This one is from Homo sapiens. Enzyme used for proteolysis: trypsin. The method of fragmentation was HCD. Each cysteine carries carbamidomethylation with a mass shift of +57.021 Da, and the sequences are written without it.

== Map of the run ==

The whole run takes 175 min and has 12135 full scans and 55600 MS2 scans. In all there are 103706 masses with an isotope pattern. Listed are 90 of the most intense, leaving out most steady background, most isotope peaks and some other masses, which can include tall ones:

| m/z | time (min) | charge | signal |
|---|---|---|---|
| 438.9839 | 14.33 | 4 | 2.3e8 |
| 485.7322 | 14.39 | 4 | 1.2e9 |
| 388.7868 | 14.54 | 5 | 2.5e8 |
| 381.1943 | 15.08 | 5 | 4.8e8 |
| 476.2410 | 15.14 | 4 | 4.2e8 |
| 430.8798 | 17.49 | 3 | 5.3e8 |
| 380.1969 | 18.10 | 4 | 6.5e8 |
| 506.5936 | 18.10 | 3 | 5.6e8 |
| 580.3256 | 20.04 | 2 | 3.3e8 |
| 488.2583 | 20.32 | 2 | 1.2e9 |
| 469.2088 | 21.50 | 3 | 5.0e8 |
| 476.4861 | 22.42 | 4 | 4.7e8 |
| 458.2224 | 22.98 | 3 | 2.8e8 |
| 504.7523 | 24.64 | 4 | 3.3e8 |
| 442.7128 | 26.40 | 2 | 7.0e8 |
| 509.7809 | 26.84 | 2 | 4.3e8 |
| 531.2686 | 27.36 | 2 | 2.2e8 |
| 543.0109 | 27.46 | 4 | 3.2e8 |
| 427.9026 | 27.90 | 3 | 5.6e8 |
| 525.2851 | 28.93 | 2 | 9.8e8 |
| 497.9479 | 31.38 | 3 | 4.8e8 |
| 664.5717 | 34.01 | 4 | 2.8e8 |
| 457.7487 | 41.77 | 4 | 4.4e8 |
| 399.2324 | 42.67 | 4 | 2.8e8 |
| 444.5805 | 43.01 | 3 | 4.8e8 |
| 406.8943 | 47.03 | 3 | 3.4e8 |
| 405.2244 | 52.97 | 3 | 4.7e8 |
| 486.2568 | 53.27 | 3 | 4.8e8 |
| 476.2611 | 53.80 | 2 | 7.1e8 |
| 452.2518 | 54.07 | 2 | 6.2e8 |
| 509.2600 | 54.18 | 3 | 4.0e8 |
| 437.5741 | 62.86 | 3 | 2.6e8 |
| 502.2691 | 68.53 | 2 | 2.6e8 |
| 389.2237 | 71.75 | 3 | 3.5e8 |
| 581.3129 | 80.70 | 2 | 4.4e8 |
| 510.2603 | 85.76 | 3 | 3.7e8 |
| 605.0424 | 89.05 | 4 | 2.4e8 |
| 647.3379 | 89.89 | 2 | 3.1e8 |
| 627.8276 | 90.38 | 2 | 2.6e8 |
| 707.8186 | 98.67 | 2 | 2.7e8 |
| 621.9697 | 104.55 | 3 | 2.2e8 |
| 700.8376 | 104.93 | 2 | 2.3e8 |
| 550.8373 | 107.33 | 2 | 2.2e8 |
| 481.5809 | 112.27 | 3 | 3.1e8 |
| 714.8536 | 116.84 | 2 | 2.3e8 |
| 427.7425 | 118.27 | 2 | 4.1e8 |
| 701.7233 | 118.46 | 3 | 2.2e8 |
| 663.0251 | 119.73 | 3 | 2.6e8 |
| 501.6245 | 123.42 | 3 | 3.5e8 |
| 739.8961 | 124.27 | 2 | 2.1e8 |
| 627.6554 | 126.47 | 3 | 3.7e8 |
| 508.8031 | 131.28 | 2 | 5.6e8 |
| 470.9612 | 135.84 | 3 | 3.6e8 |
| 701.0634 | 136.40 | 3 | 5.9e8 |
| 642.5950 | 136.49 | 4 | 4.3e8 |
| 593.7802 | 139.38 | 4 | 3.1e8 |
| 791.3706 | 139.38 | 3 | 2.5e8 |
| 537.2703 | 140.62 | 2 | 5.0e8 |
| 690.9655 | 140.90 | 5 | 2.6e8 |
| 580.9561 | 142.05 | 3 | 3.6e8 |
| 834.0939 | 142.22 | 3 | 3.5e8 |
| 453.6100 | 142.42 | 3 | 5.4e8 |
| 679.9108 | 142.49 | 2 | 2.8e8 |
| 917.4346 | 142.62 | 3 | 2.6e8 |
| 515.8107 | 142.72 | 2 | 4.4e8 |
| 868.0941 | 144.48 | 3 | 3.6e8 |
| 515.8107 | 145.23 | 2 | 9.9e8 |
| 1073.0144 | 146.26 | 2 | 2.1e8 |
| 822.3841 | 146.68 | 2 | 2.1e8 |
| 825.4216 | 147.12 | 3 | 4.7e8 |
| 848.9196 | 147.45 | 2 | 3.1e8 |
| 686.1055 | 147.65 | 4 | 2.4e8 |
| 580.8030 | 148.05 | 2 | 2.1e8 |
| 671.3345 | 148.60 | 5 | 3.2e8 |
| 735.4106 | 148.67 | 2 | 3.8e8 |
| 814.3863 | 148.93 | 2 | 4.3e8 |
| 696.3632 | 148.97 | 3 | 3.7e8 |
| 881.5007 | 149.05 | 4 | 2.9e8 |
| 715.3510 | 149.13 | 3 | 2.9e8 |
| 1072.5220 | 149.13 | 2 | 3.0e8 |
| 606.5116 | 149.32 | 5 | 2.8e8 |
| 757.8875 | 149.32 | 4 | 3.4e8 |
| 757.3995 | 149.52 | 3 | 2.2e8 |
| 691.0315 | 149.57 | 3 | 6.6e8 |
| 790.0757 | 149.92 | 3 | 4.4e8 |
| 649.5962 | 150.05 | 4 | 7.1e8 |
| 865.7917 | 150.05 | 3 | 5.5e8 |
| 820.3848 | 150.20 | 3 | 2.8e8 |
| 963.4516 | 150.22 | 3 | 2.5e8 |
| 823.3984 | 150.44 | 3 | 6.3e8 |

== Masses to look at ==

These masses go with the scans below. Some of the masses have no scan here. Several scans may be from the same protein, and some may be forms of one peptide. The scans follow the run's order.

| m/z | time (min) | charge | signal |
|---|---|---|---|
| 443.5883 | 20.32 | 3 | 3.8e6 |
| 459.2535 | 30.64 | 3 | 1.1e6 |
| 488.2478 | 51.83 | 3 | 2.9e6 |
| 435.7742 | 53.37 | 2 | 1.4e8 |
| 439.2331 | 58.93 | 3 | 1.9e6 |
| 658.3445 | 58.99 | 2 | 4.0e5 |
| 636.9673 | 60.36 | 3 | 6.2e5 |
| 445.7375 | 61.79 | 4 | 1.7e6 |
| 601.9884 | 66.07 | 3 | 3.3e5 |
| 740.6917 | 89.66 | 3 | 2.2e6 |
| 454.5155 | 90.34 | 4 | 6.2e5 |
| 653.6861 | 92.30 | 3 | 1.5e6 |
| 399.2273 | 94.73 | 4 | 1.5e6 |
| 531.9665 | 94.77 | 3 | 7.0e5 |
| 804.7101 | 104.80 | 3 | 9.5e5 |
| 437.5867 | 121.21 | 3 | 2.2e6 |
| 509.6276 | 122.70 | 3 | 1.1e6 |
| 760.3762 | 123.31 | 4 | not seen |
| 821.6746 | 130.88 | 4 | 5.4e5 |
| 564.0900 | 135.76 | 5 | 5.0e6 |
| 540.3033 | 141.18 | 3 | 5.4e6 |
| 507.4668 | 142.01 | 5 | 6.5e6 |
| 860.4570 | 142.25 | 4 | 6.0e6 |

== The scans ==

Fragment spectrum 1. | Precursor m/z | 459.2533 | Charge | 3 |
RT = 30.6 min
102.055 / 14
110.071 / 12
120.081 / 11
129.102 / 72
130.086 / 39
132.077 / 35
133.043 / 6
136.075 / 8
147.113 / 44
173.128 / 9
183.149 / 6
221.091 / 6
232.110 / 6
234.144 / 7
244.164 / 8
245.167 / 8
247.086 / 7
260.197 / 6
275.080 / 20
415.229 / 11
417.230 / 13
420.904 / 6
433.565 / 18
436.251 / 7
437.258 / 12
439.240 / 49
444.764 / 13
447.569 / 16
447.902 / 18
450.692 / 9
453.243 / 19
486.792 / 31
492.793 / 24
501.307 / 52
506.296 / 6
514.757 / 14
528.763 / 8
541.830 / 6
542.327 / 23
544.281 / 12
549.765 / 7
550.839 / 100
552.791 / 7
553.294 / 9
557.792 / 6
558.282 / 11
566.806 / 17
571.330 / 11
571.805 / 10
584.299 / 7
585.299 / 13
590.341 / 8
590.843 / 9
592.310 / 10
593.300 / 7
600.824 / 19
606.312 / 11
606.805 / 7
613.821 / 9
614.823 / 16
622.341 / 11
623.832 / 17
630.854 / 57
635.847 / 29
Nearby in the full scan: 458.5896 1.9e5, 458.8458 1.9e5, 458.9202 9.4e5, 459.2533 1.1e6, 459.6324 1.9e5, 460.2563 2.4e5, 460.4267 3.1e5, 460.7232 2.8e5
Matched peaks:
y9 2+: 550.839
y1-H2O: 129.102
y10 2+: 630.854
y8 2+: 501.307
y1: 147.113
y1-NH3: 130.086
y8-NH3 2+: 492.793
y9-NH3 2+: 542.327
b2: 275.080
precursor-NH3 3+: 453.243
b10 2+: 614.823
y7 2+: 444.764
b10-NH3 2+: 606.312
b9 2+: 558.282
y10-NH3 2+: 622.341
y7-NH3 2+: 436.251
b9-NH3 2+: 549.765
a2: 247.086
y10 3+: 420.904
imm(C(cam)): 133.043
y2: 260.197
Sequence: NCVIGRRCVLK picked at isotope +1, probability 99%

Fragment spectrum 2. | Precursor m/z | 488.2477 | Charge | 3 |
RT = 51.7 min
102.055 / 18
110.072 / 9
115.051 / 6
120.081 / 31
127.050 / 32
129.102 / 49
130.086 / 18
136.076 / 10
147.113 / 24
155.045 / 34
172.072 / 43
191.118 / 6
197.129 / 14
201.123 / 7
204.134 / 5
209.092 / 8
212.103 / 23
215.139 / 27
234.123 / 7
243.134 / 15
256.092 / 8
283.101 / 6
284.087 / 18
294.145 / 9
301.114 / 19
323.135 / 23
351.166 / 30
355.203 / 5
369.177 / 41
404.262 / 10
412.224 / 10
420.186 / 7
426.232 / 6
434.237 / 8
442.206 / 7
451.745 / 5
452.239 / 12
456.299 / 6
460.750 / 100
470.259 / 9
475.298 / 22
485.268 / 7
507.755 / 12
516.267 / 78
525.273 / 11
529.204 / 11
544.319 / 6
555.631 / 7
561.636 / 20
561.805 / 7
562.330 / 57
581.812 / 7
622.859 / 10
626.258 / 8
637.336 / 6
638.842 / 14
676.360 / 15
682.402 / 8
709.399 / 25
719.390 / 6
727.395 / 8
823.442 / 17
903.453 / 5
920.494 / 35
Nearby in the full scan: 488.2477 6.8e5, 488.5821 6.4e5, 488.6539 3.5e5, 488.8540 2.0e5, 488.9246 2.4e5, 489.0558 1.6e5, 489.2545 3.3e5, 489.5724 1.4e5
Matched peaks:
y8 2+: 460.750
y9-H2O 2+: 516.267
y5: 562.330
y1-H2O: 129.102
b2: 172.072
y8: 920.494
b2-NH3: 155.045
imm(F): 120.081
internal EI-CO: 215.139
y6: 709.399
y1: 147.113
internal PN: 212.103
y4: 475.298
b3: 301.114
b3-NH3: 284.087
y1-NH3: 130.086
imm(E): 102.055
y7: 823.442
internal EI: 243.134
y8-NH3 2+: 452.239
y9 2+: 525.273
y7 2+: 412.224
y3: 404.262
internal NFSA: 420.186
y10 2+: 581.812
y11-H2O 2+: 637.336
b3-H2O: 283.101
y5-H2O: 544.319
y8-H2O 2+: 451.745
y6 2+: 355.203
Sequence: GNEIEPNFSATRK, probability 99%

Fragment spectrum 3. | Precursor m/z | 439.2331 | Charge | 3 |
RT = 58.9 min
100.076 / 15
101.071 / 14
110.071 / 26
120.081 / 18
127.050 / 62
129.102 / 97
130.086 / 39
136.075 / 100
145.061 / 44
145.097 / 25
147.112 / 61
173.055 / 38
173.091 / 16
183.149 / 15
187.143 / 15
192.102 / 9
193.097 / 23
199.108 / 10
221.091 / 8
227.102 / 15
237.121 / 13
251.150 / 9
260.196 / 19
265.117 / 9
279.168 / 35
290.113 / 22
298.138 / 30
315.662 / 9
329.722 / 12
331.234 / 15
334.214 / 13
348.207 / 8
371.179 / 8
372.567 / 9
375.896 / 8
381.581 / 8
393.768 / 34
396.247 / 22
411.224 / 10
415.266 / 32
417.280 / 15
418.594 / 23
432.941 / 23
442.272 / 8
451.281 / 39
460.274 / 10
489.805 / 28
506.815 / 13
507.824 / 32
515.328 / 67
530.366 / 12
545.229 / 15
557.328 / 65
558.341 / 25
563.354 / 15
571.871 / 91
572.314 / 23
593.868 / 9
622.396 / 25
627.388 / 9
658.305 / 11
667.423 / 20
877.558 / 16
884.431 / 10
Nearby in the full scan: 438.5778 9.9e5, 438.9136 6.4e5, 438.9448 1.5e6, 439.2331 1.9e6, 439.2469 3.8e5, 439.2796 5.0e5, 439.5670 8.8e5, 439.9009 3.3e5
Matched peaks:
y1-H2O: 129.102
y5: 557.328
y1: 147.112
a2: 145.061
y1-NH3: 130.086
b2: 173.055
y5 2+: 279.168
internal PEA: 298.138
y10 2+: 572.314
y2: 260.196
y3: 331.234
b5: 545.229
y4: 460.274
internal PEAL: 411.224
b7-H2O 2+: 371.179
Sequence: GDTDRLTPEALK, probability 99%

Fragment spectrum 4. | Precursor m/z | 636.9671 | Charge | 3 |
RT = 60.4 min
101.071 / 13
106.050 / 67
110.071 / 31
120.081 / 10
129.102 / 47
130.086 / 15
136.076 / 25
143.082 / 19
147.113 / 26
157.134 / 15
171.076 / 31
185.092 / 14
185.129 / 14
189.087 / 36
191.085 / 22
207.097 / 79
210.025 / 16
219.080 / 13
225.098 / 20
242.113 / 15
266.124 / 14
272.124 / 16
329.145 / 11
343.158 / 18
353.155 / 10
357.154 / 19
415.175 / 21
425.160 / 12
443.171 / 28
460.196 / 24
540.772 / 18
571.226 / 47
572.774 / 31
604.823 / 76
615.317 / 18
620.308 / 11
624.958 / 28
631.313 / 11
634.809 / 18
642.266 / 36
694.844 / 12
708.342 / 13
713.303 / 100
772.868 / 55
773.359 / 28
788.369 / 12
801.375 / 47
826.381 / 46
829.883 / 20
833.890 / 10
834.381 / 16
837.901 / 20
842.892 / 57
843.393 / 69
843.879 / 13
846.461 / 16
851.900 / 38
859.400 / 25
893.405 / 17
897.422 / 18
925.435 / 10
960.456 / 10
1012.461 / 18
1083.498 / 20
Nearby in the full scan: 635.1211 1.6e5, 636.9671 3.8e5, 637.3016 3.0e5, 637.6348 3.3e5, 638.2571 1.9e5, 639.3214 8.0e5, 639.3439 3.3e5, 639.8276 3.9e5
Matched peaks:
b7: 713.303
y2: 207.097
b16-NH3 2+: 843.393
y1: 106.050
b16-H2O 2+: 842.892
b14 2+: 772.868
b5: 571.226
b15 2+: 801.375
b8: 826.381
b16 2+: 851.900
b6: 642.266
y2-H2O: 189.087
imm(H): 110.071
b4: 443.171
a2: 191.085
a4: 415.175
y10: 1083.498
internal SH: 225.098
b7 2+: 357.154
internal AA: 143.082
b9: 897.422
b12 2+: 634.809
y9: 1012.461
b17-H2O 2+: 893.405
internal AI-CO: 157.134
internal HQ: 266.124
internal AI: 185.129
b2: 219.080
imm(Q): 101.071
b13 2+: 708.342
b4-H2O: 425.160
internal SHQ: 353.155
y8: 925.435
imm(F): 120.081
Sequence: SMSHQAAIASQRFEGTTS, probability 99%

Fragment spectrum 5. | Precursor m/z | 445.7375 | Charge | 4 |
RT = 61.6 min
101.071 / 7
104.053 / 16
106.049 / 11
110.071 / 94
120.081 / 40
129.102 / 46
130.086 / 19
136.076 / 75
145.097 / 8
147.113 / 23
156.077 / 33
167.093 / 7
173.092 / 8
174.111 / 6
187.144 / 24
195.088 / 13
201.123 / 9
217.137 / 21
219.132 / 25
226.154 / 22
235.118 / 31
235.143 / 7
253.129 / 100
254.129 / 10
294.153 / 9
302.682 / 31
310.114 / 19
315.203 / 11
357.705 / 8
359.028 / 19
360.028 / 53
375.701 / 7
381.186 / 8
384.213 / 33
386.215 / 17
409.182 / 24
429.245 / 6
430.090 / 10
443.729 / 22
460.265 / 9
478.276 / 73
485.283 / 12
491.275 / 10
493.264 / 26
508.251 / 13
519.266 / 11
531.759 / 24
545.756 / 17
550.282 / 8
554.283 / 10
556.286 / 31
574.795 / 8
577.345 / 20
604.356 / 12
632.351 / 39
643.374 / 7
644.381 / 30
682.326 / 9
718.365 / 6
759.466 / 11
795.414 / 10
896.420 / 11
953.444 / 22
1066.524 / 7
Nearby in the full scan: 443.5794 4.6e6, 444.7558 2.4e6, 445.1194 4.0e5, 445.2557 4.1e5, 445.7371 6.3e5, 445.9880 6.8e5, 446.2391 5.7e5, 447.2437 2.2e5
Matched peaks:
y2: 253.129
imm(H): 110.071
imm(Y): 136.076
y4: 478.276
imm(F): 120.081
b5: 632.351
y1: 156.077
y2-H2O: 235.118
y14 3+: 556.286
y9 2+: 493.264
a2: 187.144
internal VDGH: 409.182
y8 2+: 443.729
internal PK: 226.154
y5: 577.345
internal DGH: 310.114
y7 2+: 386.215
internal GH: 195.088
b4: 485.283
a5: 604.356
internal TRNF: 519.266
b6: 795.414
y4-H2O: 460.265
y6 2+: 357.705
y10 2+: 574.795
internal GH-CO: 167.093
b9: 1066.524
Sequence: ITRNFYVDGHVPKPH, probability 99%

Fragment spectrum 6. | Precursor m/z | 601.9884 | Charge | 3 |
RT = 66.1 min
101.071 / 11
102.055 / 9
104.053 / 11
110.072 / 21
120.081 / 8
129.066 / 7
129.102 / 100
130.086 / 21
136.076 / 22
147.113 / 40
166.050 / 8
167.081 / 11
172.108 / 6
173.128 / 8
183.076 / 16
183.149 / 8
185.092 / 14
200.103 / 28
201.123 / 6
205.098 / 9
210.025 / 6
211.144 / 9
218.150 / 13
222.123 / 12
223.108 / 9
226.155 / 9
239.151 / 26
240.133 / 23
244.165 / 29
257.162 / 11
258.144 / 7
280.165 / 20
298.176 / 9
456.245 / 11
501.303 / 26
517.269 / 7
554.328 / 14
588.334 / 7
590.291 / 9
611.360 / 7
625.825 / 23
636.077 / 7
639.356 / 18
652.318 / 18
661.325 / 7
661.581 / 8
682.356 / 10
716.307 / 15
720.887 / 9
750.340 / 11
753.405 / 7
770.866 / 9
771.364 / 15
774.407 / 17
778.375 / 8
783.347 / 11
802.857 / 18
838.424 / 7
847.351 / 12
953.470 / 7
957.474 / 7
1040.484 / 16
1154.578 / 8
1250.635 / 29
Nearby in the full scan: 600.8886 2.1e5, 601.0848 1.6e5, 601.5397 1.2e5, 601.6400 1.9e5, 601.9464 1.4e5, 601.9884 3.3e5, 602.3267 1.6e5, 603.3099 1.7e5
Matched peaks:
y1-H2O: 129.102
y1: 147.113
y12: 1250.635
y5: 501.303
b2-H2O: 239.151
b2-NH3: 240.133
y12 2+: 625.825
imm(H): 110.072
y1-NH3: 130.086
internal PSL-H2O: 280.165
y15 2+: 774.407
b5: 554.328
y2: 218.150
imm(Q): 101.071
b2: 257.162
y13 2+: 682.356
imm(E): 102.055
internal PSL: 298.176
b2-H2O 2+: 120.081
y9: 953.470
internal SVA: 258.144
y16 2+: 838.424
y2-NH3: 201.123
Sequence: KQPSLPLSEDAHPSVAK, probability 99%

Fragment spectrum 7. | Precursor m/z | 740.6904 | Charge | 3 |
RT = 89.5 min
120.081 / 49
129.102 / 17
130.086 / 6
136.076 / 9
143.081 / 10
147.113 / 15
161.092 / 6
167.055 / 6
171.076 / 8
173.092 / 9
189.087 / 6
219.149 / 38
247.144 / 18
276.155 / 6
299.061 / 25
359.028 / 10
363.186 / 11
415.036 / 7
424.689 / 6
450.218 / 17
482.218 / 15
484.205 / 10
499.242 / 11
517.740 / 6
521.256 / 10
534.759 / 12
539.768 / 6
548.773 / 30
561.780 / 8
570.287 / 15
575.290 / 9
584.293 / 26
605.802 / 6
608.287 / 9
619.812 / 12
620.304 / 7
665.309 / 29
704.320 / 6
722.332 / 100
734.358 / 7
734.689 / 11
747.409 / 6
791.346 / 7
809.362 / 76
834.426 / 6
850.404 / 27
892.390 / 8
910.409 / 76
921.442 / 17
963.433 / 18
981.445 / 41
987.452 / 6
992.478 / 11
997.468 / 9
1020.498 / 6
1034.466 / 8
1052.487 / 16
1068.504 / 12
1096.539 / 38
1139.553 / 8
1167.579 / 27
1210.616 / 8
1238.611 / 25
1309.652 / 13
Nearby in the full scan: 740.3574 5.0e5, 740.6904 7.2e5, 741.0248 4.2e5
Matched peaks:
y8: 722.332
y10: 910.409
y9: 809.362
imm(F): 120.081
y11: 981.445
a2: 219.149
b10: 1096.539
b10 2+: 548.773
y7: 665.309
b11: 1167.579
b11 2+: 584.293
b12: 1238.611
b2: 247.144
y11-H2O: 963.433
y1-H2O: 129.102
y4: 450.218
y12: 1052.487
y1: 147.113
y11-H2O 2+: 482.218
b13: 1309.652
b12 2+: 619.812
precursor-H2O 3+ 13C: 734.689
y3: 363.186
y5: 521.256
internal AA: 143.081
b11-H2O 2+: 575.290
y3-H2O 2+: 173.092
y6: 608.287
a12: 1210.616
y12-H2O: 1034.466
internal TS-H2O: 171.076
precursor-H2O 3+: 734.358
y9-H2O: 791.346
y2: 276.155
b7: 747.409
y1-NH3: 130.086
internal TS: 189.087
y8-H2O: 704.320
internal TS-CO: 161.092
y12-H2O 2+: 517.740
b10-H2O 2+: 539.768
Sequence: VFSVRGTSFDAAATSGGSASSEK picked at isotope +1, probability 99%

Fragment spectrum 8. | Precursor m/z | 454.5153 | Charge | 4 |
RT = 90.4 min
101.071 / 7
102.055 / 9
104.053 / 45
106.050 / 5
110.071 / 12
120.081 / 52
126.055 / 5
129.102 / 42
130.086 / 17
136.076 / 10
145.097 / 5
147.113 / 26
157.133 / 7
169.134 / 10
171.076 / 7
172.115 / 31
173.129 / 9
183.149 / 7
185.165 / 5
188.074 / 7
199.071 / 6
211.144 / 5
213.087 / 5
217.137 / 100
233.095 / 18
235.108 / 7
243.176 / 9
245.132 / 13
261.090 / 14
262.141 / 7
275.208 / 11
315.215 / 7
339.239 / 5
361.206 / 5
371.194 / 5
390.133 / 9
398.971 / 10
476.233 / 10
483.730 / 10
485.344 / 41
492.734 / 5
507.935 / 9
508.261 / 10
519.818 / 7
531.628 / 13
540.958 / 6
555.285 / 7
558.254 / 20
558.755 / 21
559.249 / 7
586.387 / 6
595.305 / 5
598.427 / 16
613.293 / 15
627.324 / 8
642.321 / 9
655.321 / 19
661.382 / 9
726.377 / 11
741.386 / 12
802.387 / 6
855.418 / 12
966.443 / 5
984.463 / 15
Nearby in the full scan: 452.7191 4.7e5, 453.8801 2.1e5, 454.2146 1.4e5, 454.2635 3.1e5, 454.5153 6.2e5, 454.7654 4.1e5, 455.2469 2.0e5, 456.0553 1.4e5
Matched peaks:
y1-H2O: 129.102
y4: 485.344
y1: 147.113
y1-NH3: 130.086
y5: 598.427
b7-H2O: 741.386
y2: 275.208
b6-H2O: 642.321
a1: 102.055
y4 2+: 243.176
b5-H2O: 555.285
imm(Q): 101.071
b2-H2O: 199.071
internal PIK: 339.239
b7-H2O 2+: 371.194
Sequence: ESSIRSVQETVLPIKK picked at isotope +1, probability 90%

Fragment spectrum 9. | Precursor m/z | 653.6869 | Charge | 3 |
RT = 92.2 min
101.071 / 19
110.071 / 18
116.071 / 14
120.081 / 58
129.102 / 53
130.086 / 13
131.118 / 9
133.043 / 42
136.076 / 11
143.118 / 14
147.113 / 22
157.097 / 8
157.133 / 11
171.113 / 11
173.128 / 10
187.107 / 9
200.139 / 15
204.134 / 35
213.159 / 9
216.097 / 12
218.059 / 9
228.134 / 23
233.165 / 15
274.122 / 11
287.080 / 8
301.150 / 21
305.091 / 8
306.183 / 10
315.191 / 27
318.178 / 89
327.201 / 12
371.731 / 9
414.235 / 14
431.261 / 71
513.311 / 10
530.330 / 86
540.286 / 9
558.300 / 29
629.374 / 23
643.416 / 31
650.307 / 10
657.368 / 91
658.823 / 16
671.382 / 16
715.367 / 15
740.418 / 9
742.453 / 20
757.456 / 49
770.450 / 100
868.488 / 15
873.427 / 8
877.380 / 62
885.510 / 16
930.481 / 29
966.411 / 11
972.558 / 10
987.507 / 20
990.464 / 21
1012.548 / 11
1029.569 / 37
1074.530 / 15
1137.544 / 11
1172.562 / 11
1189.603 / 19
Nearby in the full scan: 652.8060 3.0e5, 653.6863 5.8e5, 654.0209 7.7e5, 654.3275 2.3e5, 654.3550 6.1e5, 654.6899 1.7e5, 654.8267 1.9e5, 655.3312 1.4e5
Matched peaks:
b7: 770.450
b6: 657.368
y3: 318.178
y5: 530.330
y4: 431.261
y1-H2O: 129.102
y7: 757.456
imm(C(cam)): 133.043
y10: 1029.569
y2: 204.134
y6: 643.416
b5: 558.300
b8: 930.481
internal NI: 228.134
a6: 629.374
y1: 147.113
y3-NH3: 301.150
a7: 742.453
b9: 987.507
y11: 1189.603
imm(Q): 101.071
b12 2+: 658.823
y8: 885.510
y8-NH3: 868.488
b10: 1074.530
b13 2+: 715.367
internal NI-CO: 200.139
y4-NH3: 414.235
y1-NH3: 130.086
internal QS: 216.097
internal NIV: 327.201
y10-NH3: 1012.548
internal LC: 274.122
y11-NH3: 1172.562
b12-NH3 2+: 650.307
y9: 972.558
b2: 187.107
internal VL: 213.159
b5-H2O: 540.286
internal CG: 218.059
internal CGS: 305.091
internal CGS-H2O: 287.080
Sequence: VSRQSVLCGSQNIVLNGK, probability 99%

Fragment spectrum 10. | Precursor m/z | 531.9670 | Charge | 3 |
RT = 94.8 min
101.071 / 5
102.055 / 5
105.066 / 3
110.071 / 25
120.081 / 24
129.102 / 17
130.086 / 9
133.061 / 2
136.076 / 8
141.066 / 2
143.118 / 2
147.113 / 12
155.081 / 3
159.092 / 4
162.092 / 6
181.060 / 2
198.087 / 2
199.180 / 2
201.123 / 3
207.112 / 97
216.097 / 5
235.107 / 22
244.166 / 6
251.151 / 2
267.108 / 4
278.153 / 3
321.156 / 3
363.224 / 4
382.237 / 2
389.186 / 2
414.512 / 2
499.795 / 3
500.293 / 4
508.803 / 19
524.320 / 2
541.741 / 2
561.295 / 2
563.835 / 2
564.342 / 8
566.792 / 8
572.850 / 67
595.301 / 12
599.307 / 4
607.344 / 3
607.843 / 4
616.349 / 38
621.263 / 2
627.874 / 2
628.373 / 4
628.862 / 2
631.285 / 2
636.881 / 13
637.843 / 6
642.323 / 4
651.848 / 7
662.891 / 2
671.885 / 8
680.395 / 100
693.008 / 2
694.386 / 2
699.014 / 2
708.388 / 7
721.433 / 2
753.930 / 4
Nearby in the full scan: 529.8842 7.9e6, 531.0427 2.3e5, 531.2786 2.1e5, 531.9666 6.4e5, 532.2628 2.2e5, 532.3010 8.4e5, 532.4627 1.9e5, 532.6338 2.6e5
Matched peaks:
y12 2+: 680.395
a2: 207.112
y10 2+: 572.850
imm(F): 120.081
b2: 235.107
y1-H2O: 129.102
y11 2+: 636.881
y1: 147.113
y1-NH3: 130.086
y10-NH3 2+: 564.342
y12-NH3 2+: 671.885
internal SQ: 216.097
imm(Q): 101.071
y11-H2O 2+ 13C: 628.373
y13 2+: 753.930
internal SL: 201.123
internal PG: 155.081
y11-H2O 2+: 627.874
y6: 721.433
y9 2+: 524.320
internal SQ-H2O: 198.087
Sequence: SFSQPGLRSLAFRK, probability 99%

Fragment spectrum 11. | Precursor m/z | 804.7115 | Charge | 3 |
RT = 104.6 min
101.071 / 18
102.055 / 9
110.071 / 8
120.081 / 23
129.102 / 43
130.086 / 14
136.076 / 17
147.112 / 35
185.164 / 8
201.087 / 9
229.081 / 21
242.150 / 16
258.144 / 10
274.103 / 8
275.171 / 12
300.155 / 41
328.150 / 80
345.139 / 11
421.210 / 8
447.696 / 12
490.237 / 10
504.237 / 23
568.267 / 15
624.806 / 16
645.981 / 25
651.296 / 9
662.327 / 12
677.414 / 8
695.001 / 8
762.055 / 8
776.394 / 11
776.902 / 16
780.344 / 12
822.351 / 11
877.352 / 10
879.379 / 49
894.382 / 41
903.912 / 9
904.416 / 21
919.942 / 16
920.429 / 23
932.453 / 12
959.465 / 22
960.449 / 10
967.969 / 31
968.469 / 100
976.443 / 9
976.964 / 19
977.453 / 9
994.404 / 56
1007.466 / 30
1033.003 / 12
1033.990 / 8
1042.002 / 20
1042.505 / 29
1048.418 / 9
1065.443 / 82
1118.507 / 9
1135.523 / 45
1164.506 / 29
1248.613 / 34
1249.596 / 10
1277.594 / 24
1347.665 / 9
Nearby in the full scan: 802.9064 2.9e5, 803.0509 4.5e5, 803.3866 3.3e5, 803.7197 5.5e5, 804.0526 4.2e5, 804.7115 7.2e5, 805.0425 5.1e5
Matched peaks:
y9: 1065.443
y8: 994.404
y7: 879.379
b9: 1135.523
y1-H2O: 129.102
b7: 894.382
y1: 147.112
b10: 1248.613
b8: 1007.466
y10: 1164.506
y11: 1277.594
b8 2+: 504.237
imm(Q): 101.071
imm(Y): 136.076
b10 2+: 624.806
internal IQ: 242.150
b9 2+: 568.267
y1-NH3: 130.086
b7 2+: 447.696
b6: 780.344
y2: 275.171
y5: 662.327
y6: 822.351
b7-NH3: 877.352
b2: 258.144
b9-NH3: 1118.507
y9-NH3: 1048.418
b5: 651.296
imm(E): 102.055
b11: 1347.665
b3: 421.210
Sequence: KEYTEENIQLVADGCCNLQK, probability 99%

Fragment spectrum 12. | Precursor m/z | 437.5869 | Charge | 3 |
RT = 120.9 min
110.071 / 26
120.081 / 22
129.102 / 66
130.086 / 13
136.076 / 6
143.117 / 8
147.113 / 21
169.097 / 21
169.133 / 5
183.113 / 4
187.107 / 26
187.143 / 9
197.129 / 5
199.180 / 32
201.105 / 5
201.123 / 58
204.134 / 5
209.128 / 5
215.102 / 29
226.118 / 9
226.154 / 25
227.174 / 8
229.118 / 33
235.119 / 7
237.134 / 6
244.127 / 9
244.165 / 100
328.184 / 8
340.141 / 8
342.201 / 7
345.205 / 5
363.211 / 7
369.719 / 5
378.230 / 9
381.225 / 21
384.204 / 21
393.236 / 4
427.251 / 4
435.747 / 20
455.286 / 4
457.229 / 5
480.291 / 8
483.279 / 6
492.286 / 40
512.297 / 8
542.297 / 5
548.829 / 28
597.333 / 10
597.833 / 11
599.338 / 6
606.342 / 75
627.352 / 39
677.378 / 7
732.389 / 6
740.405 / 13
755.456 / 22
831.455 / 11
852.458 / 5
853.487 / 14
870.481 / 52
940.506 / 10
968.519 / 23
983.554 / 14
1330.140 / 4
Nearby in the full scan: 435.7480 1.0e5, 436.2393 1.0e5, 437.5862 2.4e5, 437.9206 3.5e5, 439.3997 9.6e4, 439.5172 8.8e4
Matched peaks:
y2: 244.165
y10 2+: 606.342
y1-H2O: 129.102
internal DL-CO: 201.123
y7: 870.481
y8 2+: 492.286
internal DL: 229.118
internal LI-CO: 199.180
b2: 215.102
y9 2+: 548.829
a2: 187.107
imm(H): 110.071
y2-H2O: 226.154
imm(F): 120.081
y6: 755.456
internal FVH: 384.204
y3: 381.225
y1: 147.113
y7 2+: 435.747
y8: 983.554
y1-NH3: 130.086
b7: 831.455
y10-NH3 2+: 597.833
y10-H2O 2+: 597.333
internal DK: 244.127
y6 2+: 378.230
internal LI: 227.174
b3: 328.184
y4: 480.291
internal KFVH: 512.297
y3-H2O: 363.211
internal HP: 235.119
internal DLI: 342.201
y8-H2O 2+: 483.279
internal VH: 237.134
y6-NH3 2+: 369.719
internal DLID: 457.229
Sequence: VDLIDKFVHPK, probability 99%

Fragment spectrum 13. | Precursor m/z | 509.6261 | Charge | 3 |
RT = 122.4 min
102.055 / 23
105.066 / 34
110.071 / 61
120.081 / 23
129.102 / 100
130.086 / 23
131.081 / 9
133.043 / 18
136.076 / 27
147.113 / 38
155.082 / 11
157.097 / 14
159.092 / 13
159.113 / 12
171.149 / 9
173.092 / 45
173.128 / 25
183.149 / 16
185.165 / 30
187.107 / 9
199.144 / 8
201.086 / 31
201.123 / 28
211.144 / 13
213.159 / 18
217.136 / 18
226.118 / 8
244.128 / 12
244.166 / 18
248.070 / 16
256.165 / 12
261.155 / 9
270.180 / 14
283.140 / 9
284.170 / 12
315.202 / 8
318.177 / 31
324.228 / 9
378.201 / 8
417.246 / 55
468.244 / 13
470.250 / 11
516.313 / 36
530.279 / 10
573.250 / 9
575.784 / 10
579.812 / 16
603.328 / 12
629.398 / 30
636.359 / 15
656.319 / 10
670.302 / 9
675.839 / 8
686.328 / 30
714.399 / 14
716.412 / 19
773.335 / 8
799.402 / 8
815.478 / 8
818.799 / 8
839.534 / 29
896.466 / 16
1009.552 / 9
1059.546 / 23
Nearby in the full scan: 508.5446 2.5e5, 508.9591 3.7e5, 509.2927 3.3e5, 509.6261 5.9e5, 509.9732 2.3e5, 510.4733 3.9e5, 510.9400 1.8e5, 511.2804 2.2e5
Matched peaks:
a2: 129.102
y1: 147.113
y9: 1059.546
imm(E): 102.055
y1-NH3: 130.086
y6: 716.412
imm(C(cam)): 133.043
y2: 244.166
y10 2+: 579.812
y11 2+: 636.359
y13 2+: 714.399
internal GVL: 270.180
b2: 157.097
b3: 256.165
y5: 603.328
y9 2+: 530.279
y3: 315.202
y7: 815.478
Sequence: VGVLVDEVICKAPK, probability 99%
Apparently also in the isolation window: AEEDKIPLLVVGNK, charge 3, m/z 508.96; its peaks: b2 201.086, y2 261.155, y3 318.177, y4 417.246, y5 516.313, b5 573.250, y6 629.398, y8 839.534, b8 896.466, b9 1009.552

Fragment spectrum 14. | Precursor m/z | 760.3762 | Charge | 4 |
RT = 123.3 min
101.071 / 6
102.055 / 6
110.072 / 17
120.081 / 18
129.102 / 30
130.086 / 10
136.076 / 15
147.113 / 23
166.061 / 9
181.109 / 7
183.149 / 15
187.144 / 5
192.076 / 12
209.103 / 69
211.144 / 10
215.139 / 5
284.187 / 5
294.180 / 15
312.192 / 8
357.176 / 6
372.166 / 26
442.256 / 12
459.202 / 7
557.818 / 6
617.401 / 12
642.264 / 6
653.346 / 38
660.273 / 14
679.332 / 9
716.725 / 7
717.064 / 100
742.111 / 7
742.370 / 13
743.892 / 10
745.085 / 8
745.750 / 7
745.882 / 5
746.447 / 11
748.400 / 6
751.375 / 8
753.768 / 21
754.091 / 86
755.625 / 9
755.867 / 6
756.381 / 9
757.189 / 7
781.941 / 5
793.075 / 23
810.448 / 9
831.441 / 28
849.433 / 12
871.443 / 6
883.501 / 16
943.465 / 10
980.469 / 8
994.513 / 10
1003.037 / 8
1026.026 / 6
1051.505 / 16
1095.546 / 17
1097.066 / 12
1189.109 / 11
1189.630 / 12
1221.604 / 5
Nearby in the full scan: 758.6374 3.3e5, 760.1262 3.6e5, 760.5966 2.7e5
Matched peaks:
b2: 209.103
y1-H2O: 129.102
b3: 372.166
y24 3+: 793.075
y1: 147.113
imm(F): 120.081
imm(H): 110.072
y7: 883.501
imm(Y): 136.076
y2: 294.180
b6: 660.273
y5: 617.401
y22 2+: 1097.066
y7 2+: 442.256
y6: 746.447
y24 2+: 1189.109
y28 3+: 943.465
y1-NH3: 130.086
y15 2+: 810.448
precursor-NH3 4+: 755.625
a2: 181.109
b4: 459.202
y29 4+: 742.111
b6-H2O: 642.264
imm(E): 102.055
y14 2+: 781.941
Sequence: AHYSSNPSGGGCGGKGPPGLN[Deamidated]SIHEPLLFK picked at isotope +2, probability 70%; alternatively AHYSSNPSGGGCGGKGPPGLNSIHEPLLFK picked at isotope +3, probability 15%

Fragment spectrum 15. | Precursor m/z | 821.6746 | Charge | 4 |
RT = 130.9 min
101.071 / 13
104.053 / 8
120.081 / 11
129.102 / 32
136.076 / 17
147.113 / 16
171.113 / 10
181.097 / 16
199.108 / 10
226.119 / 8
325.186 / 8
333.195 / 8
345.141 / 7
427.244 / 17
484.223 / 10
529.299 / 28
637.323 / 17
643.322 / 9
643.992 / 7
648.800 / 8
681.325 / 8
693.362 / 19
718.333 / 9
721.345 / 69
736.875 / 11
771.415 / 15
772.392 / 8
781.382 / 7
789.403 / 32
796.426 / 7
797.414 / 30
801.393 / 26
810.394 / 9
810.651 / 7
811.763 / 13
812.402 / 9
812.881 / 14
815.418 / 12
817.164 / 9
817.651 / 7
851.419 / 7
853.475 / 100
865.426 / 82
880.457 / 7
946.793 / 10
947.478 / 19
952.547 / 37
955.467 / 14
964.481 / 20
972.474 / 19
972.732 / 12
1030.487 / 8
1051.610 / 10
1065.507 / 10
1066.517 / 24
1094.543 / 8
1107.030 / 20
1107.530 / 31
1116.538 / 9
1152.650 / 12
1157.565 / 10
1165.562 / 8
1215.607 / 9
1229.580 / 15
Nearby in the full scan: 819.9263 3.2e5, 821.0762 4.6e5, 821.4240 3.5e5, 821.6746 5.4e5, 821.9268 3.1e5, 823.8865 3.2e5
Matched peaks:
y8: 853.475
b15 2+: 865.426
y9: 952.547
y1-H2O: 129.102
b20-NH3 2+: 1107.530
y5: 529.299
b14 2+: 801.393
b20-H2O 2+: 1107.030
b17 2+: 964.481
b12 2+: 693.362
y8 2+: 427.244
y1: 147.113
internal PT-H2O: 181.097
b17-H2O 2+: 955.467
imm(Q): 101.071
y11: 1152.650
b13 2+: 736.875
internal PT: 199.108
internal PT-CO: 171.113
b19 2+: 1065.507
y10: 1051.610
b17 3+: 643.322
b22 3+: 810.394
internal QP: 226.119
b21 2+: 1165.562
internal VPQ: 325.186
imm(M): 104.053
internal SEQ: 345.141
Sequence: RNDSTRLTQAEISEQPTMATVVPQVPTSPK picked at isotope +2, probability 90%

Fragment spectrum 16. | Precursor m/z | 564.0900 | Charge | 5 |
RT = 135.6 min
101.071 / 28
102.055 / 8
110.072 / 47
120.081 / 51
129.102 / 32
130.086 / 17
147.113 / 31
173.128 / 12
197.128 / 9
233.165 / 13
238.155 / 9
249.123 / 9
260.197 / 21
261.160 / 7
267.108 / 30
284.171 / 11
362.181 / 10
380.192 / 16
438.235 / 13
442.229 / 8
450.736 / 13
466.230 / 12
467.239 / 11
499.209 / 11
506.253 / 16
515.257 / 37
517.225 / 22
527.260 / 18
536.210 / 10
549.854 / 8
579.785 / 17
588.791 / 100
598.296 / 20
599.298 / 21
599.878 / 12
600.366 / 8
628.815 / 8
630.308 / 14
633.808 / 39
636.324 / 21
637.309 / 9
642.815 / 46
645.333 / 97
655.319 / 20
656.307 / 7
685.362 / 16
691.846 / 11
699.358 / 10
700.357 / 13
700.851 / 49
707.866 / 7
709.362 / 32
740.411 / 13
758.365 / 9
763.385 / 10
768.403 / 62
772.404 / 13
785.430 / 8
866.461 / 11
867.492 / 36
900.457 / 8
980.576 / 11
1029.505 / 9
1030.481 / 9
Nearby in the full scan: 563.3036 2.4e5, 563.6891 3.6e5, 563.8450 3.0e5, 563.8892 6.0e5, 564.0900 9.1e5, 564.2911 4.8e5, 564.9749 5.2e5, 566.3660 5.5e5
Matched peaks:
y10 2+: 588.791
y11 2+: 645.333
b7: 768.403
imm(F): 120.081
y12-NH3 2+: 700.851
imm(H): 110.072
b12 2+: 642.815
b12-H2O 2+: 633.808
y9 2+: 515.257
y12 2+: 709.362
y1-H2O: 129.102
y1: 147.113
b2: 267.108
imm(Q): 101.071
b11 2+: 599.298
y11-H2O 2+: 636.324
b5: 598.296
b6: 655.319
b4: 527.260
y1-NH3: 130.086
y10-H2O 2+: 579.785
y9-H2O 2+: 506.253
b3: 380.192
y8 2+: 450.736
internal LF-CO: 233.165
a7: 740.411
y7: 772.404
y12-H2O 2+: 700.357
y2: 284.171
b13 2+: 699.358
b14 2+: 763.385
b3-H2O: 362.181
b6-H2O: 637.309
y9: 1029.505
imm(E): 102.055
y8: 900.457
internal LF: 261.160
Sequence: HELFAGIKDGESLQLFEQSSRSAHK picked at isotope +2, probability 99%

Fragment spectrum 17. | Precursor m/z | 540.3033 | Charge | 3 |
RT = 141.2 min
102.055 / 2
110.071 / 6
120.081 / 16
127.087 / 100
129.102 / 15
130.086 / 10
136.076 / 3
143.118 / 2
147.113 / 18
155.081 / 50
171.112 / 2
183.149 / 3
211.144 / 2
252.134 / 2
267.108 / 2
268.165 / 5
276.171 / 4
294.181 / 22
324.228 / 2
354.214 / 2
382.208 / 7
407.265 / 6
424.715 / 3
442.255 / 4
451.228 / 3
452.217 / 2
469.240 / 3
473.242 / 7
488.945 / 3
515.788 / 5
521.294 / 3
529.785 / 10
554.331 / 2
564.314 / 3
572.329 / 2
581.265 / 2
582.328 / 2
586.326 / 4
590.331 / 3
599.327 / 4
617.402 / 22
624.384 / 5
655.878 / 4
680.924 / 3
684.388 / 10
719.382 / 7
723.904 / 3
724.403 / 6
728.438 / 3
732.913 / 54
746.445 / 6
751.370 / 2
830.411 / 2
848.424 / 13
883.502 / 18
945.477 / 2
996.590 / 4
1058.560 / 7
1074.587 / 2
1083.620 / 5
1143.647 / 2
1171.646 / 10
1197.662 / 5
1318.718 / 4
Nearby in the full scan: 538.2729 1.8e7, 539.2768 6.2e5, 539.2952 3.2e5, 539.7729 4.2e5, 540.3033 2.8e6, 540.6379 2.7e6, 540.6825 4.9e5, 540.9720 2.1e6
Matched peaks:
a2: 127.087
y13 2+: 732.913
b2: 155.081
y2: 294.181
y5: 617.402
y1: 147.113
y7: 883.502
imm(F): 120.081
y1-H2O: 129.102
y12 2+: 684.388
y1-NH3: 130.086
internal PGLN: 382.208
y3: 407.265
y6: 746.445
y13-NH3 2+: 724.403
imm(H): 110.071
y9: 1083.620
internal PGL: 268.165
y10: 1197.662
y11 2+: 655.878
y8: 996.590
y2-H2O: 276.171
y7 2+: 442.255
y10-H2O 2+: 590.331
y14 3+: 521.294
y6-H2O: 728.438
internal PGLNS: 469.240
y13-H2O 2+: 723.904
y13 3+: 488.945
internal PL-CO: 183.149
internal PLL: 324.228
internal HE: 267.108
internal PL: 211.144
internal PGLNSI: 582.328
b3: 252.134
imm(E): 102.055
internal GL-CO: 143.118
internal GL: 171.112
Sequence: GPPGLNSIHEPLLFK, probability 99%

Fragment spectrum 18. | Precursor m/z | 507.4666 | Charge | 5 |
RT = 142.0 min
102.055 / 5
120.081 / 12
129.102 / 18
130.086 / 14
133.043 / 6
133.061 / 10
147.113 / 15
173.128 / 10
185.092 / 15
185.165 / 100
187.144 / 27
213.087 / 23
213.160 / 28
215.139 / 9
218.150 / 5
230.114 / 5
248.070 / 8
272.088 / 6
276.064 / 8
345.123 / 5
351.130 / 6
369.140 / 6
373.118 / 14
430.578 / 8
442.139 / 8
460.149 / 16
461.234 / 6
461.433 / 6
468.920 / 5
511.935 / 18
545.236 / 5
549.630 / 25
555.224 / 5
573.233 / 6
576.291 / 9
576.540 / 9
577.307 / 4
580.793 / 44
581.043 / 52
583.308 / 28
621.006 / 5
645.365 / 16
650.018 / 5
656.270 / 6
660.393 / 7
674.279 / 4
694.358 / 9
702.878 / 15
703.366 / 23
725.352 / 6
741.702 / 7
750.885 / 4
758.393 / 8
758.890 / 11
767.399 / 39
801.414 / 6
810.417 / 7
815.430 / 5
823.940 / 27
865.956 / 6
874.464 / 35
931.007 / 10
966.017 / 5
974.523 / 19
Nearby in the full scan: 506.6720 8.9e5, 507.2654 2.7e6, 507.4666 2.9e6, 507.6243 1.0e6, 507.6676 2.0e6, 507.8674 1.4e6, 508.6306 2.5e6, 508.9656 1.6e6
Matched peaks:
a2: 185.165
y12 2+: 767.399
y14 2+: 874.464
y14 3+: 583.308
b2: 213.160
y13 2+: 823.940
internal LT-CO: 187.144
y13 3+: 549.630
y17 3+: 703.366
internal PD: 213.087
y16 2+: 974.523
y12 3+: 511.935
y1-H2O: 129.102
internal PDCS: 460.149
y10 2+: 645.365
y11 2+: 702.878
y1: 147.113
internal PD-CO: 185.092
y1-NH3: 130.086
internal PDC: 373.118
imm(F): 120.081
y12-NH3 2+: 758.890
y15 2+: 931.007
internal LT: 215.139
y11-NH3 2+: 694.358
y10 3+: 430.578
internal CS: 248.070
internal DC: 276.064
y12-H2O 2+: 758.393
y18 3+: 741.702
internal PDCSL: 573.233
y14-NH3 2+: 865.956
imm(C(cam)): 133.043
y11 3+: 468.920
imm(E): 102.055
y15 3+: 621.006
y13-NH3 2+: 815.430
y16-NH3 2+: 966.017
y16 3+: 650.018
y2: 218.150
internal PDCSLT: 674.279
Sequence: VIPDCSLTLEDFLRYRHQAAK picked at isotope +1, probability 99%

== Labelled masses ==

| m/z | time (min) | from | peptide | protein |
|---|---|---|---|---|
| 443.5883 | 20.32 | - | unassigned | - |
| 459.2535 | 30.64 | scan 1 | NCVIGRRCVLK picked at isotope +1 | DCTN5 |
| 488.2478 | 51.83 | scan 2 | GNEIEPNFSATRK | ARPIN |
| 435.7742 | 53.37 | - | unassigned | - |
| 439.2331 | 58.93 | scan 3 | GDTDRLTPEALK | ARPIN |
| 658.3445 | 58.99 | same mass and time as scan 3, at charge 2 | GDTDRLTPEALK | ARPIN |
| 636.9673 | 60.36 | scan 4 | SMSHQAAIASQRFEGTTS | VPS26B |
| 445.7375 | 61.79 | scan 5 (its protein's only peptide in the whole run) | ITRNFYVDGHVPKPH | FDX2 (rests on one peptide) |
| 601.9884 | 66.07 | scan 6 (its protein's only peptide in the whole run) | KQPSLPLSEDAHPSVAK | BAG5 (rests on one peptide) |
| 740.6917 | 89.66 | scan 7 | VFSVRGTSFDAAATSGGSASSEK picked at isotope +1 | ETFA |
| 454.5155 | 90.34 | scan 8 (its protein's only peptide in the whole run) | ESSIRSVQETVLPIKK picked at isotope +1 | MECP2 (rests on one peptide) |
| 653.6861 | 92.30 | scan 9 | VSRQSVLCGSQNIVLNGK | DCTN5 |
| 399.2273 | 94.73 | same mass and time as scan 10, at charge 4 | SFSQPGLRSLAFRK | TBC1D1 |
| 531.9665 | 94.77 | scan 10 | SFSQPGLRSLAFRK | TBC1D1 |
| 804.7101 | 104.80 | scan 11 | KEYTEENIQLVADGCCNLQK | MTHFD1L |
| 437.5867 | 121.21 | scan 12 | VDLIDKFVHPK | FARS2 |
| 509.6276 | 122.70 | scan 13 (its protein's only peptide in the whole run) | VGVLVDEVICKAPK | SLITRK5 (rests on one peptide) |
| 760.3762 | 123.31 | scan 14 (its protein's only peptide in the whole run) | AHYSSNPSGGGCGGKGPPGLN[Deamidated]SIHEPLLFK picked at isotope +2 (uncertain) | LRRC4B (rests on one peptide) |
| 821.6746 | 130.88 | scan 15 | RNDSTRLTQAEISEQPTMATVVPQVPTSPK picked at isotope +2 | RAPH1 |
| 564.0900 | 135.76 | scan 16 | HELFAGIKDGESLQLFEQSSRSAHK picked at isotope +2 | FARS2 |
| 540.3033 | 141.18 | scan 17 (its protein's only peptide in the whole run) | GPPGLNSIHEPLLFK | LRRC4B (rests on one peptide) |
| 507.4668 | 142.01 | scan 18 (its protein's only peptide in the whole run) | VIPDCSLTLEDFLRYRHQAAK picked at isotope +1 | PHF24 (rests on one peptide) |
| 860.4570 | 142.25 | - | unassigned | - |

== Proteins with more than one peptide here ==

- Scans 1 and 9: 2 peptides of Dynactin subunit 5 (DCTN5, Q9BTE1). These scans cover residues 22-39 and 113-123 of its 182 residues.
- Scans 2 and 3: 2 peptides of Arpin (ARPIN, Q7Z6K5). These scans cover residues 78-90 and 106-117 of its 226 residues.
- Scans 12 and 16: 2 peptides of Phenylalanine--tRNA ligase, mitochondrial (FARS2, O95363). These scans cover residues 203-227 and 396-406 of its 451 residues.
- Scans 14 and 17: 2 peptides of Leucine-rich repeat-containing protein 4B (LRRC4B, Q9NT99). These scans cover residues 672-701 of its 713 residues.